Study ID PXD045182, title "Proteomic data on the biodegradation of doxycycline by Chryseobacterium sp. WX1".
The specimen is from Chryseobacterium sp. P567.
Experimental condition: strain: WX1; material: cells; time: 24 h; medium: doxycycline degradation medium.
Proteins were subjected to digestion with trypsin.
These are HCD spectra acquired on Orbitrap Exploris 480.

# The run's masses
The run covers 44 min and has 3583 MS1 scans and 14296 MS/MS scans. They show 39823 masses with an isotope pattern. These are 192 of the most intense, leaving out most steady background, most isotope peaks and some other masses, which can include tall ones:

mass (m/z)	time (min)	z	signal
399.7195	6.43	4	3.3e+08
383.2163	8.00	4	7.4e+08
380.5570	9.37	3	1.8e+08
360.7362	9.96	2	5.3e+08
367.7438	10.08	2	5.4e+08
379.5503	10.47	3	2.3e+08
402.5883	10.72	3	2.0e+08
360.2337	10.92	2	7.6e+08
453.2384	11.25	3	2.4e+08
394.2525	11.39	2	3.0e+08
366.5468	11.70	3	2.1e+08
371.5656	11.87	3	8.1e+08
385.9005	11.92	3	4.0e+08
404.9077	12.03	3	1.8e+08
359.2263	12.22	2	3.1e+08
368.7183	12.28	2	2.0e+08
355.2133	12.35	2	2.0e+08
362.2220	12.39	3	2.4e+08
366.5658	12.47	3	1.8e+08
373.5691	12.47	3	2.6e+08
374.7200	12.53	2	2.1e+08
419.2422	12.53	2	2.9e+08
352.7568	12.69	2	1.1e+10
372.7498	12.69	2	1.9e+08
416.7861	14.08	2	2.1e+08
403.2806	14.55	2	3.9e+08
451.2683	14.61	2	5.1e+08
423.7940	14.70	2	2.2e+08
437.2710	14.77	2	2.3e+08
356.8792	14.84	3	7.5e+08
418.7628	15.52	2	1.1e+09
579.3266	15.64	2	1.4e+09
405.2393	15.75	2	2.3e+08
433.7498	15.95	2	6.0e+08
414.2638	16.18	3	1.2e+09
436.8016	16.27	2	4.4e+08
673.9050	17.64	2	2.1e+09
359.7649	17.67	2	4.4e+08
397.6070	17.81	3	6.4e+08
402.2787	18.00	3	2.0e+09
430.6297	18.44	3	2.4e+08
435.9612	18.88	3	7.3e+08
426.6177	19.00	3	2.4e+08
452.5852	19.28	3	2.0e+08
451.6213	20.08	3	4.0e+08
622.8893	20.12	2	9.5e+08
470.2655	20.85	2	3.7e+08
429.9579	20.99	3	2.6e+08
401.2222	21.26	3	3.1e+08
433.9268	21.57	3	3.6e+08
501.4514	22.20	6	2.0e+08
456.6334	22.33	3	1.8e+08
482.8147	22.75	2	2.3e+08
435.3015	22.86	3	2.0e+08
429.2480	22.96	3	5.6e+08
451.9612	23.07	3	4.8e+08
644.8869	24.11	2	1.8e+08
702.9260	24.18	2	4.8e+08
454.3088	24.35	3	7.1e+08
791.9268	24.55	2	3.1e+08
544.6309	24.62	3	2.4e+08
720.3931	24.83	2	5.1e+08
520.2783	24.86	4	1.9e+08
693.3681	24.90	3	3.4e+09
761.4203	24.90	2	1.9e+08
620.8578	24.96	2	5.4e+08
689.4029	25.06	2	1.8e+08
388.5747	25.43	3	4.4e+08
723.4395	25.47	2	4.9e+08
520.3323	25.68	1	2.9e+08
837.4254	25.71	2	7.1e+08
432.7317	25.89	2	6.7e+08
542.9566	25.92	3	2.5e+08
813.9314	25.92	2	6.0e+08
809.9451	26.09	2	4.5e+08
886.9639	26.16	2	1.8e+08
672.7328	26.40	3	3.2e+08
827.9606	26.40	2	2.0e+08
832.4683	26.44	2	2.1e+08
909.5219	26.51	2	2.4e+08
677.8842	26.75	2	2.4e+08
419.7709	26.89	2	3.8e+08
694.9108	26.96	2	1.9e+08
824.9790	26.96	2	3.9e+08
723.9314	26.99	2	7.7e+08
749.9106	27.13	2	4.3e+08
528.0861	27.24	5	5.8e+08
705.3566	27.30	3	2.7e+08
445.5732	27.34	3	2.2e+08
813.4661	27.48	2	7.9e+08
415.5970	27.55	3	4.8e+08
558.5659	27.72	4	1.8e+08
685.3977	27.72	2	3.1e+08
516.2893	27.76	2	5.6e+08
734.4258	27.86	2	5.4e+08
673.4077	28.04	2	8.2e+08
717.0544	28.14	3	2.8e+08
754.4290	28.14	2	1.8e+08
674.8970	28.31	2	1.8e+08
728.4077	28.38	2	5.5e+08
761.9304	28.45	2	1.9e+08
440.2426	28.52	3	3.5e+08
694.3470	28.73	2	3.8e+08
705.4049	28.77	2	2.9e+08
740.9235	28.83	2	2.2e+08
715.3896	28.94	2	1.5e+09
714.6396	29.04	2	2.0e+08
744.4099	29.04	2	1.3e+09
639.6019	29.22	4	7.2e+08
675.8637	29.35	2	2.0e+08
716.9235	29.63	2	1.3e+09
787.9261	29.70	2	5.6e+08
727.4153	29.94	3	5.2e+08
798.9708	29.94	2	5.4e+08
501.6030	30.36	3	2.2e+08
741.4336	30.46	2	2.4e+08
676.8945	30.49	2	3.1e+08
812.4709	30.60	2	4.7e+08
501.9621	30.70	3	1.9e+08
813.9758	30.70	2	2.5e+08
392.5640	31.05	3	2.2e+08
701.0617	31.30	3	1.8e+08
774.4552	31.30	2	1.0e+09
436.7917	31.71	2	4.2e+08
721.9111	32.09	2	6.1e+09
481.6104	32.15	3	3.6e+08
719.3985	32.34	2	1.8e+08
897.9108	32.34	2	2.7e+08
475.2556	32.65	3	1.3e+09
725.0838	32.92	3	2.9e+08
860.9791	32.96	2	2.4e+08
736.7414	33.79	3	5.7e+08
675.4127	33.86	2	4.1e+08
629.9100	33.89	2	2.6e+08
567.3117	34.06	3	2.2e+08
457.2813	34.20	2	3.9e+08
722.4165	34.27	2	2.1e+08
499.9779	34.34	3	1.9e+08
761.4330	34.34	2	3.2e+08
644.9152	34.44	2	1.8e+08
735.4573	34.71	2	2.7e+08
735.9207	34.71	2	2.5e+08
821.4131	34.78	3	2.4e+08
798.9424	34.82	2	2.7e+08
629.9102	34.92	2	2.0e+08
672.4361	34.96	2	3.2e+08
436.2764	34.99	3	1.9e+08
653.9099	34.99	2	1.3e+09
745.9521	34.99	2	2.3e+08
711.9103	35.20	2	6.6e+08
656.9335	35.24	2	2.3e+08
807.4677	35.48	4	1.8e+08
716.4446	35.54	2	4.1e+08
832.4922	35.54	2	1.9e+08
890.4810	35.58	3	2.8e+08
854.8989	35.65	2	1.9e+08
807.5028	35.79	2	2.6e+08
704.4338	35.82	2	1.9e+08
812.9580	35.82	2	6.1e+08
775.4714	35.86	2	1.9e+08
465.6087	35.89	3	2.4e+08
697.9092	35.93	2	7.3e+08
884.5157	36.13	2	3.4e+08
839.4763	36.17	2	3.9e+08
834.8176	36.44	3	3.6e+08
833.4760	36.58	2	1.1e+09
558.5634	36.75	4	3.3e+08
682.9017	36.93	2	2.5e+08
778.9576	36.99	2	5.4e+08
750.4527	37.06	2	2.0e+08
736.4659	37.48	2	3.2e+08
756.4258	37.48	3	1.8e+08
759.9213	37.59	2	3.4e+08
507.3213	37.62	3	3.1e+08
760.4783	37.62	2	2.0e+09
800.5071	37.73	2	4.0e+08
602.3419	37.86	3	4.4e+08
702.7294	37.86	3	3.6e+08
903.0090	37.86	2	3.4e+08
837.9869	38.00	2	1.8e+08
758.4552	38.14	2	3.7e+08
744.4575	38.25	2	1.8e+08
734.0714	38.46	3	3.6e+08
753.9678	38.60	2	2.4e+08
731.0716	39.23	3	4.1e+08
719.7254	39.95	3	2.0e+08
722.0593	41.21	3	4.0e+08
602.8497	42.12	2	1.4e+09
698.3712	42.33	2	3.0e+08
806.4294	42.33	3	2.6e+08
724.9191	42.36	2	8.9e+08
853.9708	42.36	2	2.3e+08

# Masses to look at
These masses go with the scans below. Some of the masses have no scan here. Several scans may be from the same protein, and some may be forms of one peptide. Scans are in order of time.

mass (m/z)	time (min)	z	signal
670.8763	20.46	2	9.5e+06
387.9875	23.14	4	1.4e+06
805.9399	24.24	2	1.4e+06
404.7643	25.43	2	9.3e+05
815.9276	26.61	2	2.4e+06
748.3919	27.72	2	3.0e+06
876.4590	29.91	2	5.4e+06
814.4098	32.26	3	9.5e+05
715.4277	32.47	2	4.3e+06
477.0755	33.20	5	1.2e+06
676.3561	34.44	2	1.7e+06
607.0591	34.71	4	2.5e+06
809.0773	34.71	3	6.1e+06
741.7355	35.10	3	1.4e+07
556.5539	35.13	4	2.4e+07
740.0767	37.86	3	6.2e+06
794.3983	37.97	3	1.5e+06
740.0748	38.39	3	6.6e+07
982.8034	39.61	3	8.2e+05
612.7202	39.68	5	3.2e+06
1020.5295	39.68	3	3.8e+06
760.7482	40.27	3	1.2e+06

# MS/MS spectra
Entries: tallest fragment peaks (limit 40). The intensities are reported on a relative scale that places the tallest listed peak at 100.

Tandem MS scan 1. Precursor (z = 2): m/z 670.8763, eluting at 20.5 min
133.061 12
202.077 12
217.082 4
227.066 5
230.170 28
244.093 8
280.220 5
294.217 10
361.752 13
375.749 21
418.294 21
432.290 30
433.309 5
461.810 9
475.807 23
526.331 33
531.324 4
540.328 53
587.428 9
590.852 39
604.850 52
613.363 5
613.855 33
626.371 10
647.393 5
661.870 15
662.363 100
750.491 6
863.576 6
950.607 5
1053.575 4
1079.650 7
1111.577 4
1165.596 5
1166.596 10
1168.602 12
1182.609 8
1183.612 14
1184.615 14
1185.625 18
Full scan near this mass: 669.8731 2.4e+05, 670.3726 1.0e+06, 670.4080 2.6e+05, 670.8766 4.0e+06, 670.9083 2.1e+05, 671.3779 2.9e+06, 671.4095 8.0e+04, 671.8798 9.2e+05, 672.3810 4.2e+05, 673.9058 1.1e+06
Interpreted peaks:
m/z 662.363: p-NH3^2
m/z 540.328: b5^2
m/z 604.850: b6^2
m/z 230.170: tag ion
m/z 475.807: b4^2
m/z 661.870: p-H2O^2
m/z 133.061: y1
m/z 587.428: b1
m/z 244.093: y2-H2O
m/z 1079.650: b5
m/z 863.576: b3
m/z 750.491: b2
m/z 950.607: b4
m/z 531.324: b5-H2O^2
m/z 217.082: int(SE)
Assignment: (+229.16)-K(+229.16)YLSEEN
Probability correct: 0.85
Not ruled out: none close
From: Uncharacterized protein (EU348_12525, A0A411DNL6, Chryseobacterium indologenes)

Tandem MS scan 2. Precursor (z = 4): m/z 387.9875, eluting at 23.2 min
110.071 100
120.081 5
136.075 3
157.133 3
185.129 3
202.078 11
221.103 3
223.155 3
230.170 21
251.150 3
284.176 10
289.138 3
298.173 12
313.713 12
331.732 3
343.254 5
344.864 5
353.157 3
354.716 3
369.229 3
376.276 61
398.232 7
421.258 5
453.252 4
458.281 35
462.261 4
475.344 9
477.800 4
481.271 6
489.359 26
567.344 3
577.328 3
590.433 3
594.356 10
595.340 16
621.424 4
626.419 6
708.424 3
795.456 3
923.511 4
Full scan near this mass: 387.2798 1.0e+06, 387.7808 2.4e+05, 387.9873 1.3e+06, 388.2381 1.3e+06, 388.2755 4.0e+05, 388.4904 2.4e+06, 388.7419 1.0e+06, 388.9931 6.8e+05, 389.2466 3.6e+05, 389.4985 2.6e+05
Interpreted peaks:
m/z 110.071: imm H
m/z 376.276: y1
m/z 458.281: b2
m/z 489.359: y2
m/z 230.170: tag ion
m/z 595.340: b3
m/z 313.713: y3^2
m/z 298.173: b3^2
m/z 398.232: b5^2
m/z 626.419: y3
m/z 421.258: y5^2
m/z 343.254: b1
m/z 462.261: b6^2
m/z 923.511: b6
m/z 477.800: y6^2
m/z 453.252: b6-H2O^2
m/z 354.716: b4^2
m/z 795.456: b5
m/z 708.424: b4
m/z 577.328: b3-H2O
m/z 369.229: y4-NH3^2
m/z 567.344: a3
m/z 353.157: int(SQH)
m/z 251.150: int(HL)
m/z 223.155: int(HL-CO)
Assignment: (+229.16)-IN(+0.98)HLSQHLK(+229.16)
Probability correct: 0.99
Not ruled out: none close
From: Small ribosomal subunit protein uS15 (rpsO, A0A411DQR4, Chryseobacterium indologenes)

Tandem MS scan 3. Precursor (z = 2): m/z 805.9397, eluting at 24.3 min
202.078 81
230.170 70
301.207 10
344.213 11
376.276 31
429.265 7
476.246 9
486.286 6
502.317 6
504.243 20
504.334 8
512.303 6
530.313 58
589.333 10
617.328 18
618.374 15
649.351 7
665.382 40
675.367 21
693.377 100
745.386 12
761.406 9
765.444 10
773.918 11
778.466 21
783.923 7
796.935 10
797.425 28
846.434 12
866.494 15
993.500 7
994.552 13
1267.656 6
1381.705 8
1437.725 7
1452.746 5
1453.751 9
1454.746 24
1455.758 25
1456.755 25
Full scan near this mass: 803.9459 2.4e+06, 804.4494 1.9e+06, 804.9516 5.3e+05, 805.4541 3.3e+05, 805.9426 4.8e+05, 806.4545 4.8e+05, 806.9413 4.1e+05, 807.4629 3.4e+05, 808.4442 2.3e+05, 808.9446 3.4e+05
Interpreted peaks:
m/z 230.170: tag ion
m/z 376.276: y1
m/z 797.425: p-NH3^2
m/z 504.243: b2
m/z 617.328: b3
m/z 866.494: y5
m/z 618.374: y3
m/z 994.552: y6
m/z 846.434: b5
m/z 745.386: b4
m/z 344.213: b1
m/z 589.333: a3
m/z 765.444: y4
m/z 796.935: p-H2O^2
m/z 476.246: a2
m/z 504.334: y2
m/z 993.500: b6
m/z 1267.656: y8
Assignment: (+229.16)-NC(+57.02)IQTFNQK(+229.16)
Probability correct: 0.99
Not ruled out: none close
From: Uncharacterized protein (EU348_03080, A0A411DII8, Chryseobacterium indologenes)

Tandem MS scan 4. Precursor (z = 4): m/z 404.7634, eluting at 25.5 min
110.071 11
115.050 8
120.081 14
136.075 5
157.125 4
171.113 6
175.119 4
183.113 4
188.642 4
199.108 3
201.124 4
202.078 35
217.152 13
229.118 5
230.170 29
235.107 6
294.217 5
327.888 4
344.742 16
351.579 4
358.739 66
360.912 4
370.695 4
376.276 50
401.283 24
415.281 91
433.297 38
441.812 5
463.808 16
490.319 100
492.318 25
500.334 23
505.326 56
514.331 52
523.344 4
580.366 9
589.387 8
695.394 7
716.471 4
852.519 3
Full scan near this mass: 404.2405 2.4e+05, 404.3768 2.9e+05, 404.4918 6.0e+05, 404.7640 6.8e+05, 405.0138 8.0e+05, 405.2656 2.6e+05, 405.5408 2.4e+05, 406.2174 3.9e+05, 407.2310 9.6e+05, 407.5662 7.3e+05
Interpreted peaks:
m/z 490.319: y3
m/z 415.281: b3^2
m/z 358.739: b2^2
m/z 505.326: b5-H2O^2
m/z 514.331: b5^2
m/z 376.276: y1
m/z 433.297: y2
m/z 230.170: tag ion
m/z 463.808: b4^2
m/z 217.152: y2^2
m/z 115.050: int(GG)
m/z 589.387: y4
m/z 171.113: int(PT-CO)
m/z 294.217: b1^2
m/z 201.124: int(TV)
m/z 188.642: y1^2
m/z 183.113: int(TV-H2O)
m/z 716.471: b2
m/z 199.108: int(PT)
Assignment: (+229.16)-K(+229.16)EIPTVGGK(+229.16)
Probability correct: 0.98
Not ruled out: none close
From: Chaperone protein DnaJ (dnaJ, A0A1Z3VXR9, Chryseobacterium indologenes)

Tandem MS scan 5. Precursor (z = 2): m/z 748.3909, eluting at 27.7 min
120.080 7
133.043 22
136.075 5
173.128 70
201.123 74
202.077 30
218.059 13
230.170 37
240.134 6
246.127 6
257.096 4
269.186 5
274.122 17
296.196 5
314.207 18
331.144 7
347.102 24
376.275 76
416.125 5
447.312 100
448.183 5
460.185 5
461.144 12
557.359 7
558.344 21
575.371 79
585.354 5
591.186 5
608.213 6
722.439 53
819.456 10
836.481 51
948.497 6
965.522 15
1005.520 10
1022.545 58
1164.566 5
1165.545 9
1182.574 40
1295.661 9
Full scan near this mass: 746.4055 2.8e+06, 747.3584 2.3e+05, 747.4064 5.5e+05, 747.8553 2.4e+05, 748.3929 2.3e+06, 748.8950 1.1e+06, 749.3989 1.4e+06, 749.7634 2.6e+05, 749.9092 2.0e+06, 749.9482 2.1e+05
Interpreted peaks:
m/z 447.312: y2
m/z 575.371: y3
m/z 376.275: y1
m/z 201.123: b2
m/z 173.128: a2
m/z 1022.545: y7
m/z 722.439: y4
m/z 836.481: y5
m/z 1182.574: y8
m/z 230.170: tag ion
m/z 347.102: int(C(+57.02)GE)
m/z 133.043: imm C(cam)
m/z 558.344: y3-NH3
m/z 314.207: b3
m/z 274.122: int(LC(+57.02))
m/z 965.522: y6
m/z 218.059: int(C(+57.02)G)
m/z 461.144: int(C(+57.02)GEN)
m/z 1005.520: y7-NH3
m/z 819.456: y5-NH3
m/z 1295.661: y9
m/z 1165.545: y8-NH3
m/z 331.144: int(LC(+57.02)G)
m/z 557.359: y3-H2O
m/z 120.080: imm F
m/z 246.127: int(LC(+57.02)-CO)
m/z 948.497: y6-NH3
m/z 448.183: int(GENF)
m/z 1164.566: y8-H2O
m/z 296.196: b3-H2O
m/z 460.185: int(LC(+57.02)GE)
Assignment: SLLC(+57.02)GENFQAK(+229.16)
Probability correct: 0.99
Not ruled out: none close
From: Crp/Fnr family transcriptional regulator (AOB46_09565, A0A0N0IWI5, Chryseobacterium indologenes)

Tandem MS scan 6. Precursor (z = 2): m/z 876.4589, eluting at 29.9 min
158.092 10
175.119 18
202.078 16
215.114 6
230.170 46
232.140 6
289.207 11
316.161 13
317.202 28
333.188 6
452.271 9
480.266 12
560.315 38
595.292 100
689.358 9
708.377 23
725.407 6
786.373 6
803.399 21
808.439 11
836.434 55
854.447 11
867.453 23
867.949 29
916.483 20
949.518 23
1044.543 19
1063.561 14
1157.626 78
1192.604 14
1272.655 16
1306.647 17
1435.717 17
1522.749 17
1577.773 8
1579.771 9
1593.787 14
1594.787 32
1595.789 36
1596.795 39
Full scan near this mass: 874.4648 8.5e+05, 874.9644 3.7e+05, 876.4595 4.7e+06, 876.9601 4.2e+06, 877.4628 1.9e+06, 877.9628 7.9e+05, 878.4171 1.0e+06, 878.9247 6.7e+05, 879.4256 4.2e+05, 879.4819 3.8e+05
Interpreted peaks:
m/z 595.292: b3
m/z 1157.626: y11
m/z 836.434: b5
m/z 230.170: tag ion
m/z 560.315: y6
m/z 867.949: p-NH3^2
m/z 317.202: b1
m/z 708.377: b4
m/z 867.453: p-H2O^2
m/z 949.518: b6
m/z 803.399: y8
m/z 916.483: y9
m/z 1044.543: y10
m/z 175.119: y1
m/z 1435.717: y13
m/z 1306.647: b10
m/z 1272.655: y12
m/z 1192.604: b8
m/z 1063.561: b7
m/z 316.161: y3-NH3
m/z 480.266: b2
m/z 808.439: a5
m/z 289.207: a1
m/z 158.092: y1-NH3
m/z 452.271: a2
m/z 689.358: y7
m/z 333.188: y3
m/z 232.140: y2
m/z 786.373: y8-NH3
m/z 215.114: y2-NH3
Assignment: (+229.16)-SYDLQINEGGITGR
Probability correct: 0.99
Not ruled out: none close
From: Uncharacterized protein (EU348_12525, A0A411DNL6, Chryseobacterium indologenes)

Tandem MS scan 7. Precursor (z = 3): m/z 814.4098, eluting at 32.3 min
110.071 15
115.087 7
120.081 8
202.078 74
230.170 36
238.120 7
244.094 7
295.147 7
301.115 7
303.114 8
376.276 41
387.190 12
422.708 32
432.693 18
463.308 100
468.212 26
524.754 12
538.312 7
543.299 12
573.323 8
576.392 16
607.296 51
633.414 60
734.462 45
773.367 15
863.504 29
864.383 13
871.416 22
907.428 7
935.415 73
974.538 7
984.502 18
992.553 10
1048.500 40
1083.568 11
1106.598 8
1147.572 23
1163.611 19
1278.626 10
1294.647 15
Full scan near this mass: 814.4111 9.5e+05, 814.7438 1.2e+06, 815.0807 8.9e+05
Interpreted peaks:
m/z 463.308: y2
m/z 935.415: b6
m/z 633.414: y4
m/z 607.296: b3
m/z 734.462: y5
m/z 376.276: y1
m/z 1048.500: b7
m/z 230.170: tag ion
m/z 863.504: y6
m/z 1147.572: b8
m/z 871.416: b6-CH4SO
m/z 1163.611: y9
m/z 984.502: b7-CH4SO
m/z 576.392: y3
m/z 1294.647: y10
m/z 864.383: b5
m/z 543.299: b3-CH4SO
m/z 1083.568: b8-CH4SO
m/z 992.553: y7
m/z 1106.598: y8
m/z 303.114: int(MGN)
m/z 974.538: y7-H2O
m/z 244.094: int(NE)
m/z 301.115: int(GNE)
m/z 907.428: a6
Assignment: (+229.16)-M(+15.99)TEPC(+57.02)AIVMGNEETGISK(+229.16)
Probability correct: 0.99
Not ruled out: none close
From: 23S rRNA (Guanosine(2251)-2'-O)-methyltransferase RlmB (rlmB, A0A411DJB4, Chryseobacterium indologenes)

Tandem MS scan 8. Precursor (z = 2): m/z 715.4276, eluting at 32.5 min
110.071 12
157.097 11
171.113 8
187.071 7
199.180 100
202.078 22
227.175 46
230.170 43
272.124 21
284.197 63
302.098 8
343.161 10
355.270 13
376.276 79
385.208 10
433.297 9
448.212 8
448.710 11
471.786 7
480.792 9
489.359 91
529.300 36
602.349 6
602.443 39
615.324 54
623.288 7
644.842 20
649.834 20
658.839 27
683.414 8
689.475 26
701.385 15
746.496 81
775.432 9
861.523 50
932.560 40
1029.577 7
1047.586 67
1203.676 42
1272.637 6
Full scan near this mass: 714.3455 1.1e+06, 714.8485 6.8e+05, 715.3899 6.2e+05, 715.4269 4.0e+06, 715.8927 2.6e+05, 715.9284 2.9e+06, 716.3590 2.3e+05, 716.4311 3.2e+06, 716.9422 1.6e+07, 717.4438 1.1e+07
Interpreted peaks:
m/z 199.180: a2
m/z 489.359: y2
m/z 746.496: y5
m/z 376.276: y1
m/z 1047.586: y8
m/z 284.197: b3
m/z 861.523: y6
m/z 227.175: b2
m/z 230.170: tag ion
m/z 1203.676: y10
m/z 932.560: y7
m/z 602.443: y3
m/z 689.475: y4
m/z 272.124: int(GVD)
m/z 157.097: int(GV)
m/z 385.208: int(IGVD)
m/z 343.161: int(GVDA)
m/z 171.113: int(IG)
m/z 302.098: int(DAD)
m/z 187.071: int(DA)
m/z 1029.577: y8-H2O
Assignment: IIGVDADGSILK(+229.16)
Probability correct: 0.99
Not ruled out: none close
From: Cysteine synthase family protein (EG352_03955, A0A5R9PUW2, Chryseobacterium indologenes)

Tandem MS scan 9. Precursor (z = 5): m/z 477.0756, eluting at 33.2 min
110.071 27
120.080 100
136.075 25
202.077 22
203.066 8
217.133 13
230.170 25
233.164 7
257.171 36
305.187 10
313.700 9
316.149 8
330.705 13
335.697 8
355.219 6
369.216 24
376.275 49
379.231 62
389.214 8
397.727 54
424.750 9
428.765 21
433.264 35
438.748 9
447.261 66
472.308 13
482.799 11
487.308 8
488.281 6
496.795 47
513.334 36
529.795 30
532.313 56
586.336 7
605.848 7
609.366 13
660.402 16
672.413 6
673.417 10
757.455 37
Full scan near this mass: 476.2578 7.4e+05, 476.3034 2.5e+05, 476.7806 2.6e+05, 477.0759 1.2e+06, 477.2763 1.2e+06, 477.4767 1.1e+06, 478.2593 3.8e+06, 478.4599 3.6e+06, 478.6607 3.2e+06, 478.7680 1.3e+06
Interpreted peaks:
m/z 120.080: imm F
m/z 447.261: b6^2
m/z 379.231: y4^2
m/z 532.313: b8^2
m/z 397.727: b5^2
m/z 376.275: y1
m/z 496.795: b7^2
m/z 757.455: y4
m/z 257.171: y2^2
m/z 513.334: y2
m/z 529.795: y7^2
m/z 110.071: imm H
m/z 230.170: tag ion
m/z 369.216: b4^2
m/z 428.765: y5^2
m/z 660.402: y3
m/z 330.705: y3^2
m/z 472.308: b2
m/z 609.366: b3
m/z 305.187: b3^2
m/z 438.748: b6-NH3^2
m/z 316.149: int(ISD)
m/z 389.214: b5-NH3^2
m/z 203.066: int(SD)
m/z 605.848: b9^2
m/z 586.336: y8^2
m/z 488.281: b7-NH3^2
Assignment: (+229.16)-KNHQGVVAFISDVPFHK(+229.16)
Probability correct: 0.55
Not ruled out: K(+229.16)NHQGVVAFISDVPFHK(+229.16) (0.45)
From: 23S rRNA (Guanosine(2251)-2'-O)-methyltransferase RlmB (rlmB, A0A411DJB4, Chryseobacterium indologenes)

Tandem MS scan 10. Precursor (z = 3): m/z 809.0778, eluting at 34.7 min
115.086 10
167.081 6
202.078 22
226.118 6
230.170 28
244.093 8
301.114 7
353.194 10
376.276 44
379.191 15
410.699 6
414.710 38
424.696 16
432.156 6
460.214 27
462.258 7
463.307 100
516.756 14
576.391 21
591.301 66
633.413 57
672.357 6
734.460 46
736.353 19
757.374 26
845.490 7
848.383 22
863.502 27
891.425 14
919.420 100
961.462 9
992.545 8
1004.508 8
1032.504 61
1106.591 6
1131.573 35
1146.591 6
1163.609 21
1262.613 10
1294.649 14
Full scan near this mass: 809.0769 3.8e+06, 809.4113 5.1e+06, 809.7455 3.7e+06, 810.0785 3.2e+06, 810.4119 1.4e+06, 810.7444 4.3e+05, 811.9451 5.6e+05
Compared with scan 7, this peptide measures about 16.00 Da lighter. The peaks in common include scan 7's y3, y4, y5, y6, y7, y8, y9 and y10. Moved by the same mass: that scan's b3 to 591.301, b5 to 848.383, b6 to 919.420, b7 to 1032.504, b8 to 1131.573.
Interpreted peaks:
m/z 463.307: y2
m/z 919.420: b6
m/z 591.301: b3
m/z 1032.504: b7
m/z 633.413: y4
m/z 734.460: y5
m/z 376.276: y1
m/z 1131.573: b8
m/z 230.170: tag ion
m/z 863.502: y6
m/z 848.383: b5
m/z 1163.609: y9
m/z 576.391: y3
m/z 891.425: a6
m/z 1294.649: y10
m/z 1262.613: b9
m/z 1004.508: a7
m/z 244.093: int(NE)
m/z 992.545: y7
m/z 301.114: int(GNE)
m/z 462.258: b2
m/z 845.490: y6-H2O
m/z 1106.591: y8
m/z 432.156: int(MGNE)
m/z 1146.591: y9-NH3
Assignment: (+229.16)-MTEPC(+57.02)AIVMGNEETGISK(+229.16)
Probability correct: 0.99
Not ruled out: none close
From: 23S rRNA (Guanosine(2251)-2'-O)-methyltransferase RlmB (rlmB, A0A411DJB4, Chryseobacterium indologenes)

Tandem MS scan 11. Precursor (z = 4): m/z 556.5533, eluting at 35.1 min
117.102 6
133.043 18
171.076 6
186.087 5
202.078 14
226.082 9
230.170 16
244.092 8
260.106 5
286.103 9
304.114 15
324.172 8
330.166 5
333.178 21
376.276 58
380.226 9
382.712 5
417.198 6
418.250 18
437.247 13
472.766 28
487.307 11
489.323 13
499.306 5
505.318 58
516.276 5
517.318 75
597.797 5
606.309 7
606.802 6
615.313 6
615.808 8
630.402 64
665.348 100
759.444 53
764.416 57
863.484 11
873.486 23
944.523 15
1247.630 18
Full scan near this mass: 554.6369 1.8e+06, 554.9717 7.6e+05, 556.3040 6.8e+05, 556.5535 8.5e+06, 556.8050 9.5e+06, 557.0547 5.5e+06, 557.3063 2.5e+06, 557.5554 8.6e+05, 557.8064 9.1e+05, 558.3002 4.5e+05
Interpreted peaks:
m/z 665.348: y3
m/z 517.318: b3
m/z 630.402: b4
m/z 505.318: y2
m/z 376.276: y1
m/z 764.416: y4
m/z 759.444: b5
m/z 873.486: b6
m/z 333.178: y3^2
m/z 418.250: b2
m/z 1247.630: b10
m/z 133.043: imm C(cam)
m/z 230.170: tag ion
m/z 304.114: int(STD)
m/z 944.523: b7
m/z 489.323: a3
m/z 863.484: y5
m/z 487.307: y2-H2O
m/z 286.103: int(STD-H2O)
m/z 226.082: int(EN-H2O)
m/z 324.172: y3-H2O^2
m/z 244.092: int(EN)
m/z 417.198: int(STDL)
m/z 330.166: int(TDL)
m/z 499.306: b3-H2O
m/z 186.087: int(NA)
m/z 260.106: int(VC(+57.02))
m/z 382.712: y4^2
Assignment: (+229.16)-TSVLENASTDLVVC(+57.02)EK(+229.16)
Probability correct: 0.99
Not ruled out: none close
From: OmpA family protein (EU348_05915, A0A411DK75, Chryseobacterium indologenes)

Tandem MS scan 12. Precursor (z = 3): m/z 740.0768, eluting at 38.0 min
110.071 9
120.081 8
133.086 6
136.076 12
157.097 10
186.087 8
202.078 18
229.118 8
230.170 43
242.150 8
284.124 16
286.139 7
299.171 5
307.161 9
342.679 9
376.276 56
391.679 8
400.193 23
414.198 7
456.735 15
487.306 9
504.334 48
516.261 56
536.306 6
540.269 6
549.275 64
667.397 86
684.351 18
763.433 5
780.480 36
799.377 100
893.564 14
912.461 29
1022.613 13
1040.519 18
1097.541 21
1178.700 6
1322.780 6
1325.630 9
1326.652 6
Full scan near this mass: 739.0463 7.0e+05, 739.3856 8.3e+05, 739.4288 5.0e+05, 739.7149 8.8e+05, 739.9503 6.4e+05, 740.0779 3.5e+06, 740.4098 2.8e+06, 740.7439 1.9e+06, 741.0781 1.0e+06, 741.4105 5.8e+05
Interpreted peaks:
m/z 799.377: b6
m/z 667.397: y3
m/z 516.261: b3
m/z 376.276: y1
m/z 504.334: y2
m/z 230.170: tag ion
m/z 780.480: y4
m/z 912.461: b7
m/z 1097.541: b9
m/z 684.351: b5
m/z 1040.519: b8
m/z 284.124: int(PAD)
m/z 893.564: y5
m/z 1022.613: y6
m/z 136.076: imm Y
m/z 157.097: int(GV)
m/z 487.306: y2-NH3
m/z 229.118: int(DL)
m/z 186.087: int(QG)
m/z 242.150: int(LQ)
m/z 286.139: int(GVE)
m/z 414.198: int(DLQG)
m/z 1178.700: y8
m/z 299.171: int(LQG)
Assignment: (+229.16)-N(+0.98)GNPADLQGVELIYQK(+229.16)
Probability correct: 0.80
Not ruled out: (+229.16)-NGN(+0.98)PADLQGVELIYQK(+229.16) (0.15)
From: Protein GrpE (grpE, A0AAD0YZ20, Chryseobacterium indologenes)

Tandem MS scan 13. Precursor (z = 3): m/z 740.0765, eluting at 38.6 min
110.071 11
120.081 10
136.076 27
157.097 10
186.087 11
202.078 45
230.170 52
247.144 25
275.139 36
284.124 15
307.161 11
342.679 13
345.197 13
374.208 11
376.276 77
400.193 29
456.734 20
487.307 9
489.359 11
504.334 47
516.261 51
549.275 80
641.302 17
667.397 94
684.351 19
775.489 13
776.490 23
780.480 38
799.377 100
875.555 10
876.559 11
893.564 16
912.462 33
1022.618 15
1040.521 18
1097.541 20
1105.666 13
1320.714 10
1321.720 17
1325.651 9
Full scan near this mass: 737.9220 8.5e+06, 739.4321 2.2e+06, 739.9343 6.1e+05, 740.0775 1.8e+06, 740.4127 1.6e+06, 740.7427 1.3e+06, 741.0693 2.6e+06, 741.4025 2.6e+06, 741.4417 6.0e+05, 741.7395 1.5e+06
Interpreted peaks:
m/z 799.377: b6
m/z 667.397: y3
m/z 376.276: y1
m/z 230.170: tag ion
m/z 516.261: b3
m/z 504.334: y2
m/z 780.480: y4
m/z 912.462: b7
m/z 136.076: imm Y
m/z 1097.541: b9
m/z 684.351: b5
m/z 1040.521: b8
m/z 893.564: y5
m/z 284.124: int(PAD)
m/z 345.197: b1
m/z 186.087: int(QG)
m/z 157.097: int(GV)
m/z 487.307: y2-NH3
m/z 1325.651: b11
Assignment: (+229.16)-N(+0.98)GNPADLQGVELIYQK(+229.16)
Probability correct: 0.98
Not ruled out: none close
From: Protein GrpE (grpE, A0AAD0YZ20, Chryseobacterium indologenes)

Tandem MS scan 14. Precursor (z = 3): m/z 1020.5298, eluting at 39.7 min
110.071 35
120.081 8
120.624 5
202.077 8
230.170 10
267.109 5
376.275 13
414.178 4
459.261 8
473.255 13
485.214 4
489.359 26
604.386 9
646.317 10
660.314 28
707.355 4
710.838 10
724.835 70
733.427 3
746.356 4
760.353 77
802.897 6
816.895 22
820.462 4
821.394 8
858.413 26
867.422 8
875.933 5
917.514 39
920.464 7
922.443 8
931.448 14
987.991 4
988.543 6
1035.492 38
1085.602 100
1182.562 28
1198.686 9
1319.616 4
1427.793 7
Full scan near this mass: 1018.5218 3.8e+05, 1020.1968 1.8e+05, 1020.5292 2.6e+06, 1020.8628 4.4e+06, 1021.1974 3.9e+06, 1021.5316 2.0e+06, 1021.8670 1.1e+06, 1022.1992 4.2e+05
Interpreted peaks:
m/z 1085.602: y8
m/z 760.353: b12^2
m/z 724.835: b11^2
m/z 917.514: y6
m/z 1035.492: b8
m/z 110.071: imm H
m/z 1182.562: b9
m/z 660.314: b10^2
m/z 858.413: b14-H2O^2
m/z 489.359: y2
m/z 816.895: b13^2
m/z 931.448: b15^2
m/z 376.275: y1
m/z 473.255: b3
m/z 230.170: tag ion
m/z 604.386: y3
m/z 1198.686: y9
m/z 821.394: b6
m/z 922.443: b15-H2O^2
m/z 867.422: b14^2
m/z 459.261: y6^2
m/z 120.081: imm F
m/z 1427.793: y11
m/z 920.464: b7
m/z 988.543: y7
m/z 267.109: int(HE)
m/z 707.355: b5
m/z 485.214: int(FHEA)
m/z 820.462: y5
m/z 414.178: int(FHE)
m/z 987.991: b16^2
m/z 1319.616: b10
m/z 733.427: y4
Assignment: (+229.16)-AGDSFNVDFHEAITQIPAPSEDLK(+229.16)
Probability correct: 0.99
Not ruled out: none close
From: Protein GrpE (grpE, A0AAD0YZ20, Chryseobacterium indologenes)

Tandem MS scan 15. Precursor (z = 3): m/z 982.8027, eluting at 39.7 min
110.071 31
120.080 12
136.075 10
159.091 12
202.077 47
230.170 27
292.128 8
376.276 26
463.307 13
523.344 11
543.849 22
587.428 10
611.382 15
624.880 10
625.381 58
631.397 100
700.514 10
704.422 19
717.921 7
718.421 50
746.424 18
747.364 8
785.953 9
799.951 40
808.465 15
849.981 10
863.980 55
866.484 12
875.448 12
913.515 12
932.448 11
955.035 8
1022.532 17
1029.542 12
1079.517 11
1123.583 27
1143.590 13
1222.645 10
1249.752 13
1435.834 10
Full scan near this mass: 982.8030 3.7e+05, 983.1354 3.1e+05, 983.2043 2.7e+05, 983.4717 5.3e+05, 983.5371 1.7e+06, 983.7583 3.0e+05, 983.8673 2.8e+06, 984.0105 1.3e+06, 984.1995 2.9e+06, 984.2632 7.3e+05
Interpreted peaks:
m/z 110.071: imm H
m/z 230.170: tag ion
m/z 376.276: y1
m/z 1143.590: y7
m/z 159.091: imm W
m/z 120.080: imm F
m/z 1029.542: y6
m/z 866.484: y5
m/z 932.448: b6
m/z 523.344: y2
m/z 1079.517: b7
m/z 136.075: imm Y
m/z 747.364: b4
Assignment: (+229.16)-WMAEQGFVN(+0.98)NC(+57.02)VHNYDEVFK(+229.16)
Probability correct: 0.45
Not ruled out: (+229.16)-WMAEQGFVNN(+0.98)C(+57.02)VHNYDEVFK(+229.16) (0.40)
From: Cysteine synthase family protein (EG352_03955, A0A5R9PUW2, Chryseobacterium indologenes)

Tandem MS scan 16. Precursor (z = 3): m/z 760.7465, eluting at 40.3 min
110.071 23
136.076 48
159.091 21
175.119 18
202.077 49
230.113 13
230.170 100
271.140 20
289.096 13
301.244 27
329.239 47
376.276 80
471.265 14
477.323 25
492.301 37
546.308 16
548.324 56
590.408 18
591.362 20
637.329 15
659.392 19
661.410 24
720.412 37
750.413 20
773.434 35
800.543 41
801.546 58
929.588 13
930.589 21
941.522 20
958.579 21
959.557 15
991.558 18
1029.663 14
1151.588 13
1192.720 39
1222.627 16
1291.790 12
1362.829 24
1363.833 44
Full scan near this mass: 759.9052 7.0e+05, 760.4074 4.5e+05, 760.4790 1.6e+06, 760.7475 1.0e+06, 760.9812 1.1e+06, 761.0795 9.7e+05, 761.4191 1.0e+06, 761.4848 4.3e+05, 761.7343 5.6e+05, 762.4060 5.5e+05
Interpreted peaks:
m/z 230.170: tag ion
m/z 136.076: imm Y
m/z 773.434: b5
m/z 941.522: b7-H2O
m/z 750.413: y6
m/z 659.392: b4
m/z 175.119: y1
m/z 991.558: y9
m/z 1222.627: y11
m/z 546.308: b3
m/z 637.329: y5
m/z 289.096: int(AC(+57.02)G)
m/z 1151.588: y10
Assignment: (+229.16)-TQSLNVSVAC(+57.02)GAILYEAVR
Probability correct: 0.99
Not ruled out: none close
From: 23S rRNA (Guanosine(2251)-2'-O)-methyltransferase RlmB (rlmB, A0A411DJB4, Chryseobacterium indologenes)

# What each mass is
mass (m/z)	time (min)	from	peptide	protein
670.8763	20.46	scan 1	(+229.16)-K(+229.16)YLSEEN	Uncharacterized protein (A0A411DNL6)
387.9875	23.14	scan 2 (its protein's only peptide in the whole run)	(+229.16)-IN(+0.98)HLSQHLK(+229.16)	rpsO (rests on one peptide)
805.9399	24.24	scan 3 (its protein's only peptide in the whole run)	(+229.16)-NC(+57.02)IQTFNQK(+229.16)	Uncharacterized protein (A0A411DII8) (rests on one peptide)
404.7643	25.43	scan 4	(+229.16)-K(+229.16)EIPTVGGK(+229.16)	dnaJ
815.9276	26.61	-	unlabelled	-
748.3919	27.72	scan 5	SLLC(+57.02)GENFQAK(+229.16)	Crp/Fnr family transcriptional regulator (A0A0N0IWI5)
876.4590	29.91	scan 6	(+229.16)-SYDLQINEGGITGR	Uncharacterized protein (A0A411DNL6)
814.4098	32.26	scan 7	(+229.16)-M(+15.99)TEPC(+57.02)AIVMGNEETGISK(+229.16)	rlmB
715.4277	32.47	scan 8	IIGVDADGSILK(+229.16)	Cysteine synthase family protein (A0A5R9PUW2)
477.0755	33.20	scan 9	(+229.16)-KNHQGVVAFISDVPFHK(+229.16) (site uncertain)	rlmB
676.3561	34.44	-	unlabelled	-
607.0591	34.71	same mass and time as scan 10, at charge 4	(+229.16)-MTEPC(+57.02)AIVMGNEETGISK(+229.16)	rlmB
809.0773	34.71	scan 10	(+229.16)-MTEPC(+57.02)AIVMGNEETGISK(+229.16)	rlmB
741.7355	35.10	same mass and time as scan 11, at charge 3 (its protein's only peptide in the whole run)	(+229.16)-TSVLENASTDLVVC(+57.02)EK(+229.16)	OmpA family protein (A0A411DK75) (rests on one peptide)
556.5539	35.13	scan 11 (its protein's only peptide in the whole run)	(+229.16)-TSVLENASTDLVVC(+57.02)EK(+229.16)	OmpA family protein (A0A411DK75) (rests on one peptide)
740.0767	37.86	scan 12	(+229.16)-N(+0.98)GNPADLQGVELIYQK(+229.16) (site uncertain)	grpE
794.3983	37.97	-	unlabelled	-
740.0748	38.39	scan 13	(+229.16)-N(+0.98)GNPADLQGVELIYQK(+229.16)	grpE
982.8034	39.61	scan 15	(+229.16)-WMAEQGFVN(+0.98)NC(+57.02)VHNYDEVFK(+229.16) (site uncertain)	Cysteine synthase family protein (A0A5R9PUW2)
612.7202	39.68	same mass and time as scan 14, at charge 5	(+229.16)-AGDSFNVDFHEAITQIPAPSEDLK(+229.16)	grpE
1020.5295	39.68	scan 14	(+229.16)-AGDSFNVDFHEAITQIPAPSEDLK(+229.16)	grpE
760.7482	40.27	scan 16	(+229.16)-TQSLNVSVAC(+57.02)GAILYEAVR	rlmB

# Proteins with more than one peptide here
- Scans 1 and 6: 2 peptides of Uncharacterized protein (EU348_12525, A0A411DNL6, Chryseobacterium indologenes). These scans cover residues 22-35 and 100-106 of its 106 residues.
- Scans 7, 9, 10 and 16: 3 peptides of 23S rRNA (Guanosine(2251)-2'-O)-methyltransferase RlmB (rlmB, A0A411DJB4, Chryseobacterium indologenes). These scans cover residues 64-80, 187-204 and 222-240 of its 249 residues.
- Scans 8 and 15: 2 peptides of Cysteine synthase family protein (EG352_03955, A0A5R9PUW2, Chryseobacterium indologenes). These scans cover residues 203-214 and 321-340 of its 345 residues.
- Scans 12, 13 and 14: 2 peptides of Protein GrpE (grpE, A0AAD0YZ20, Chryseobacterium indologenes). These scans cover residues 96-111 and 128-151 of its 178 residues.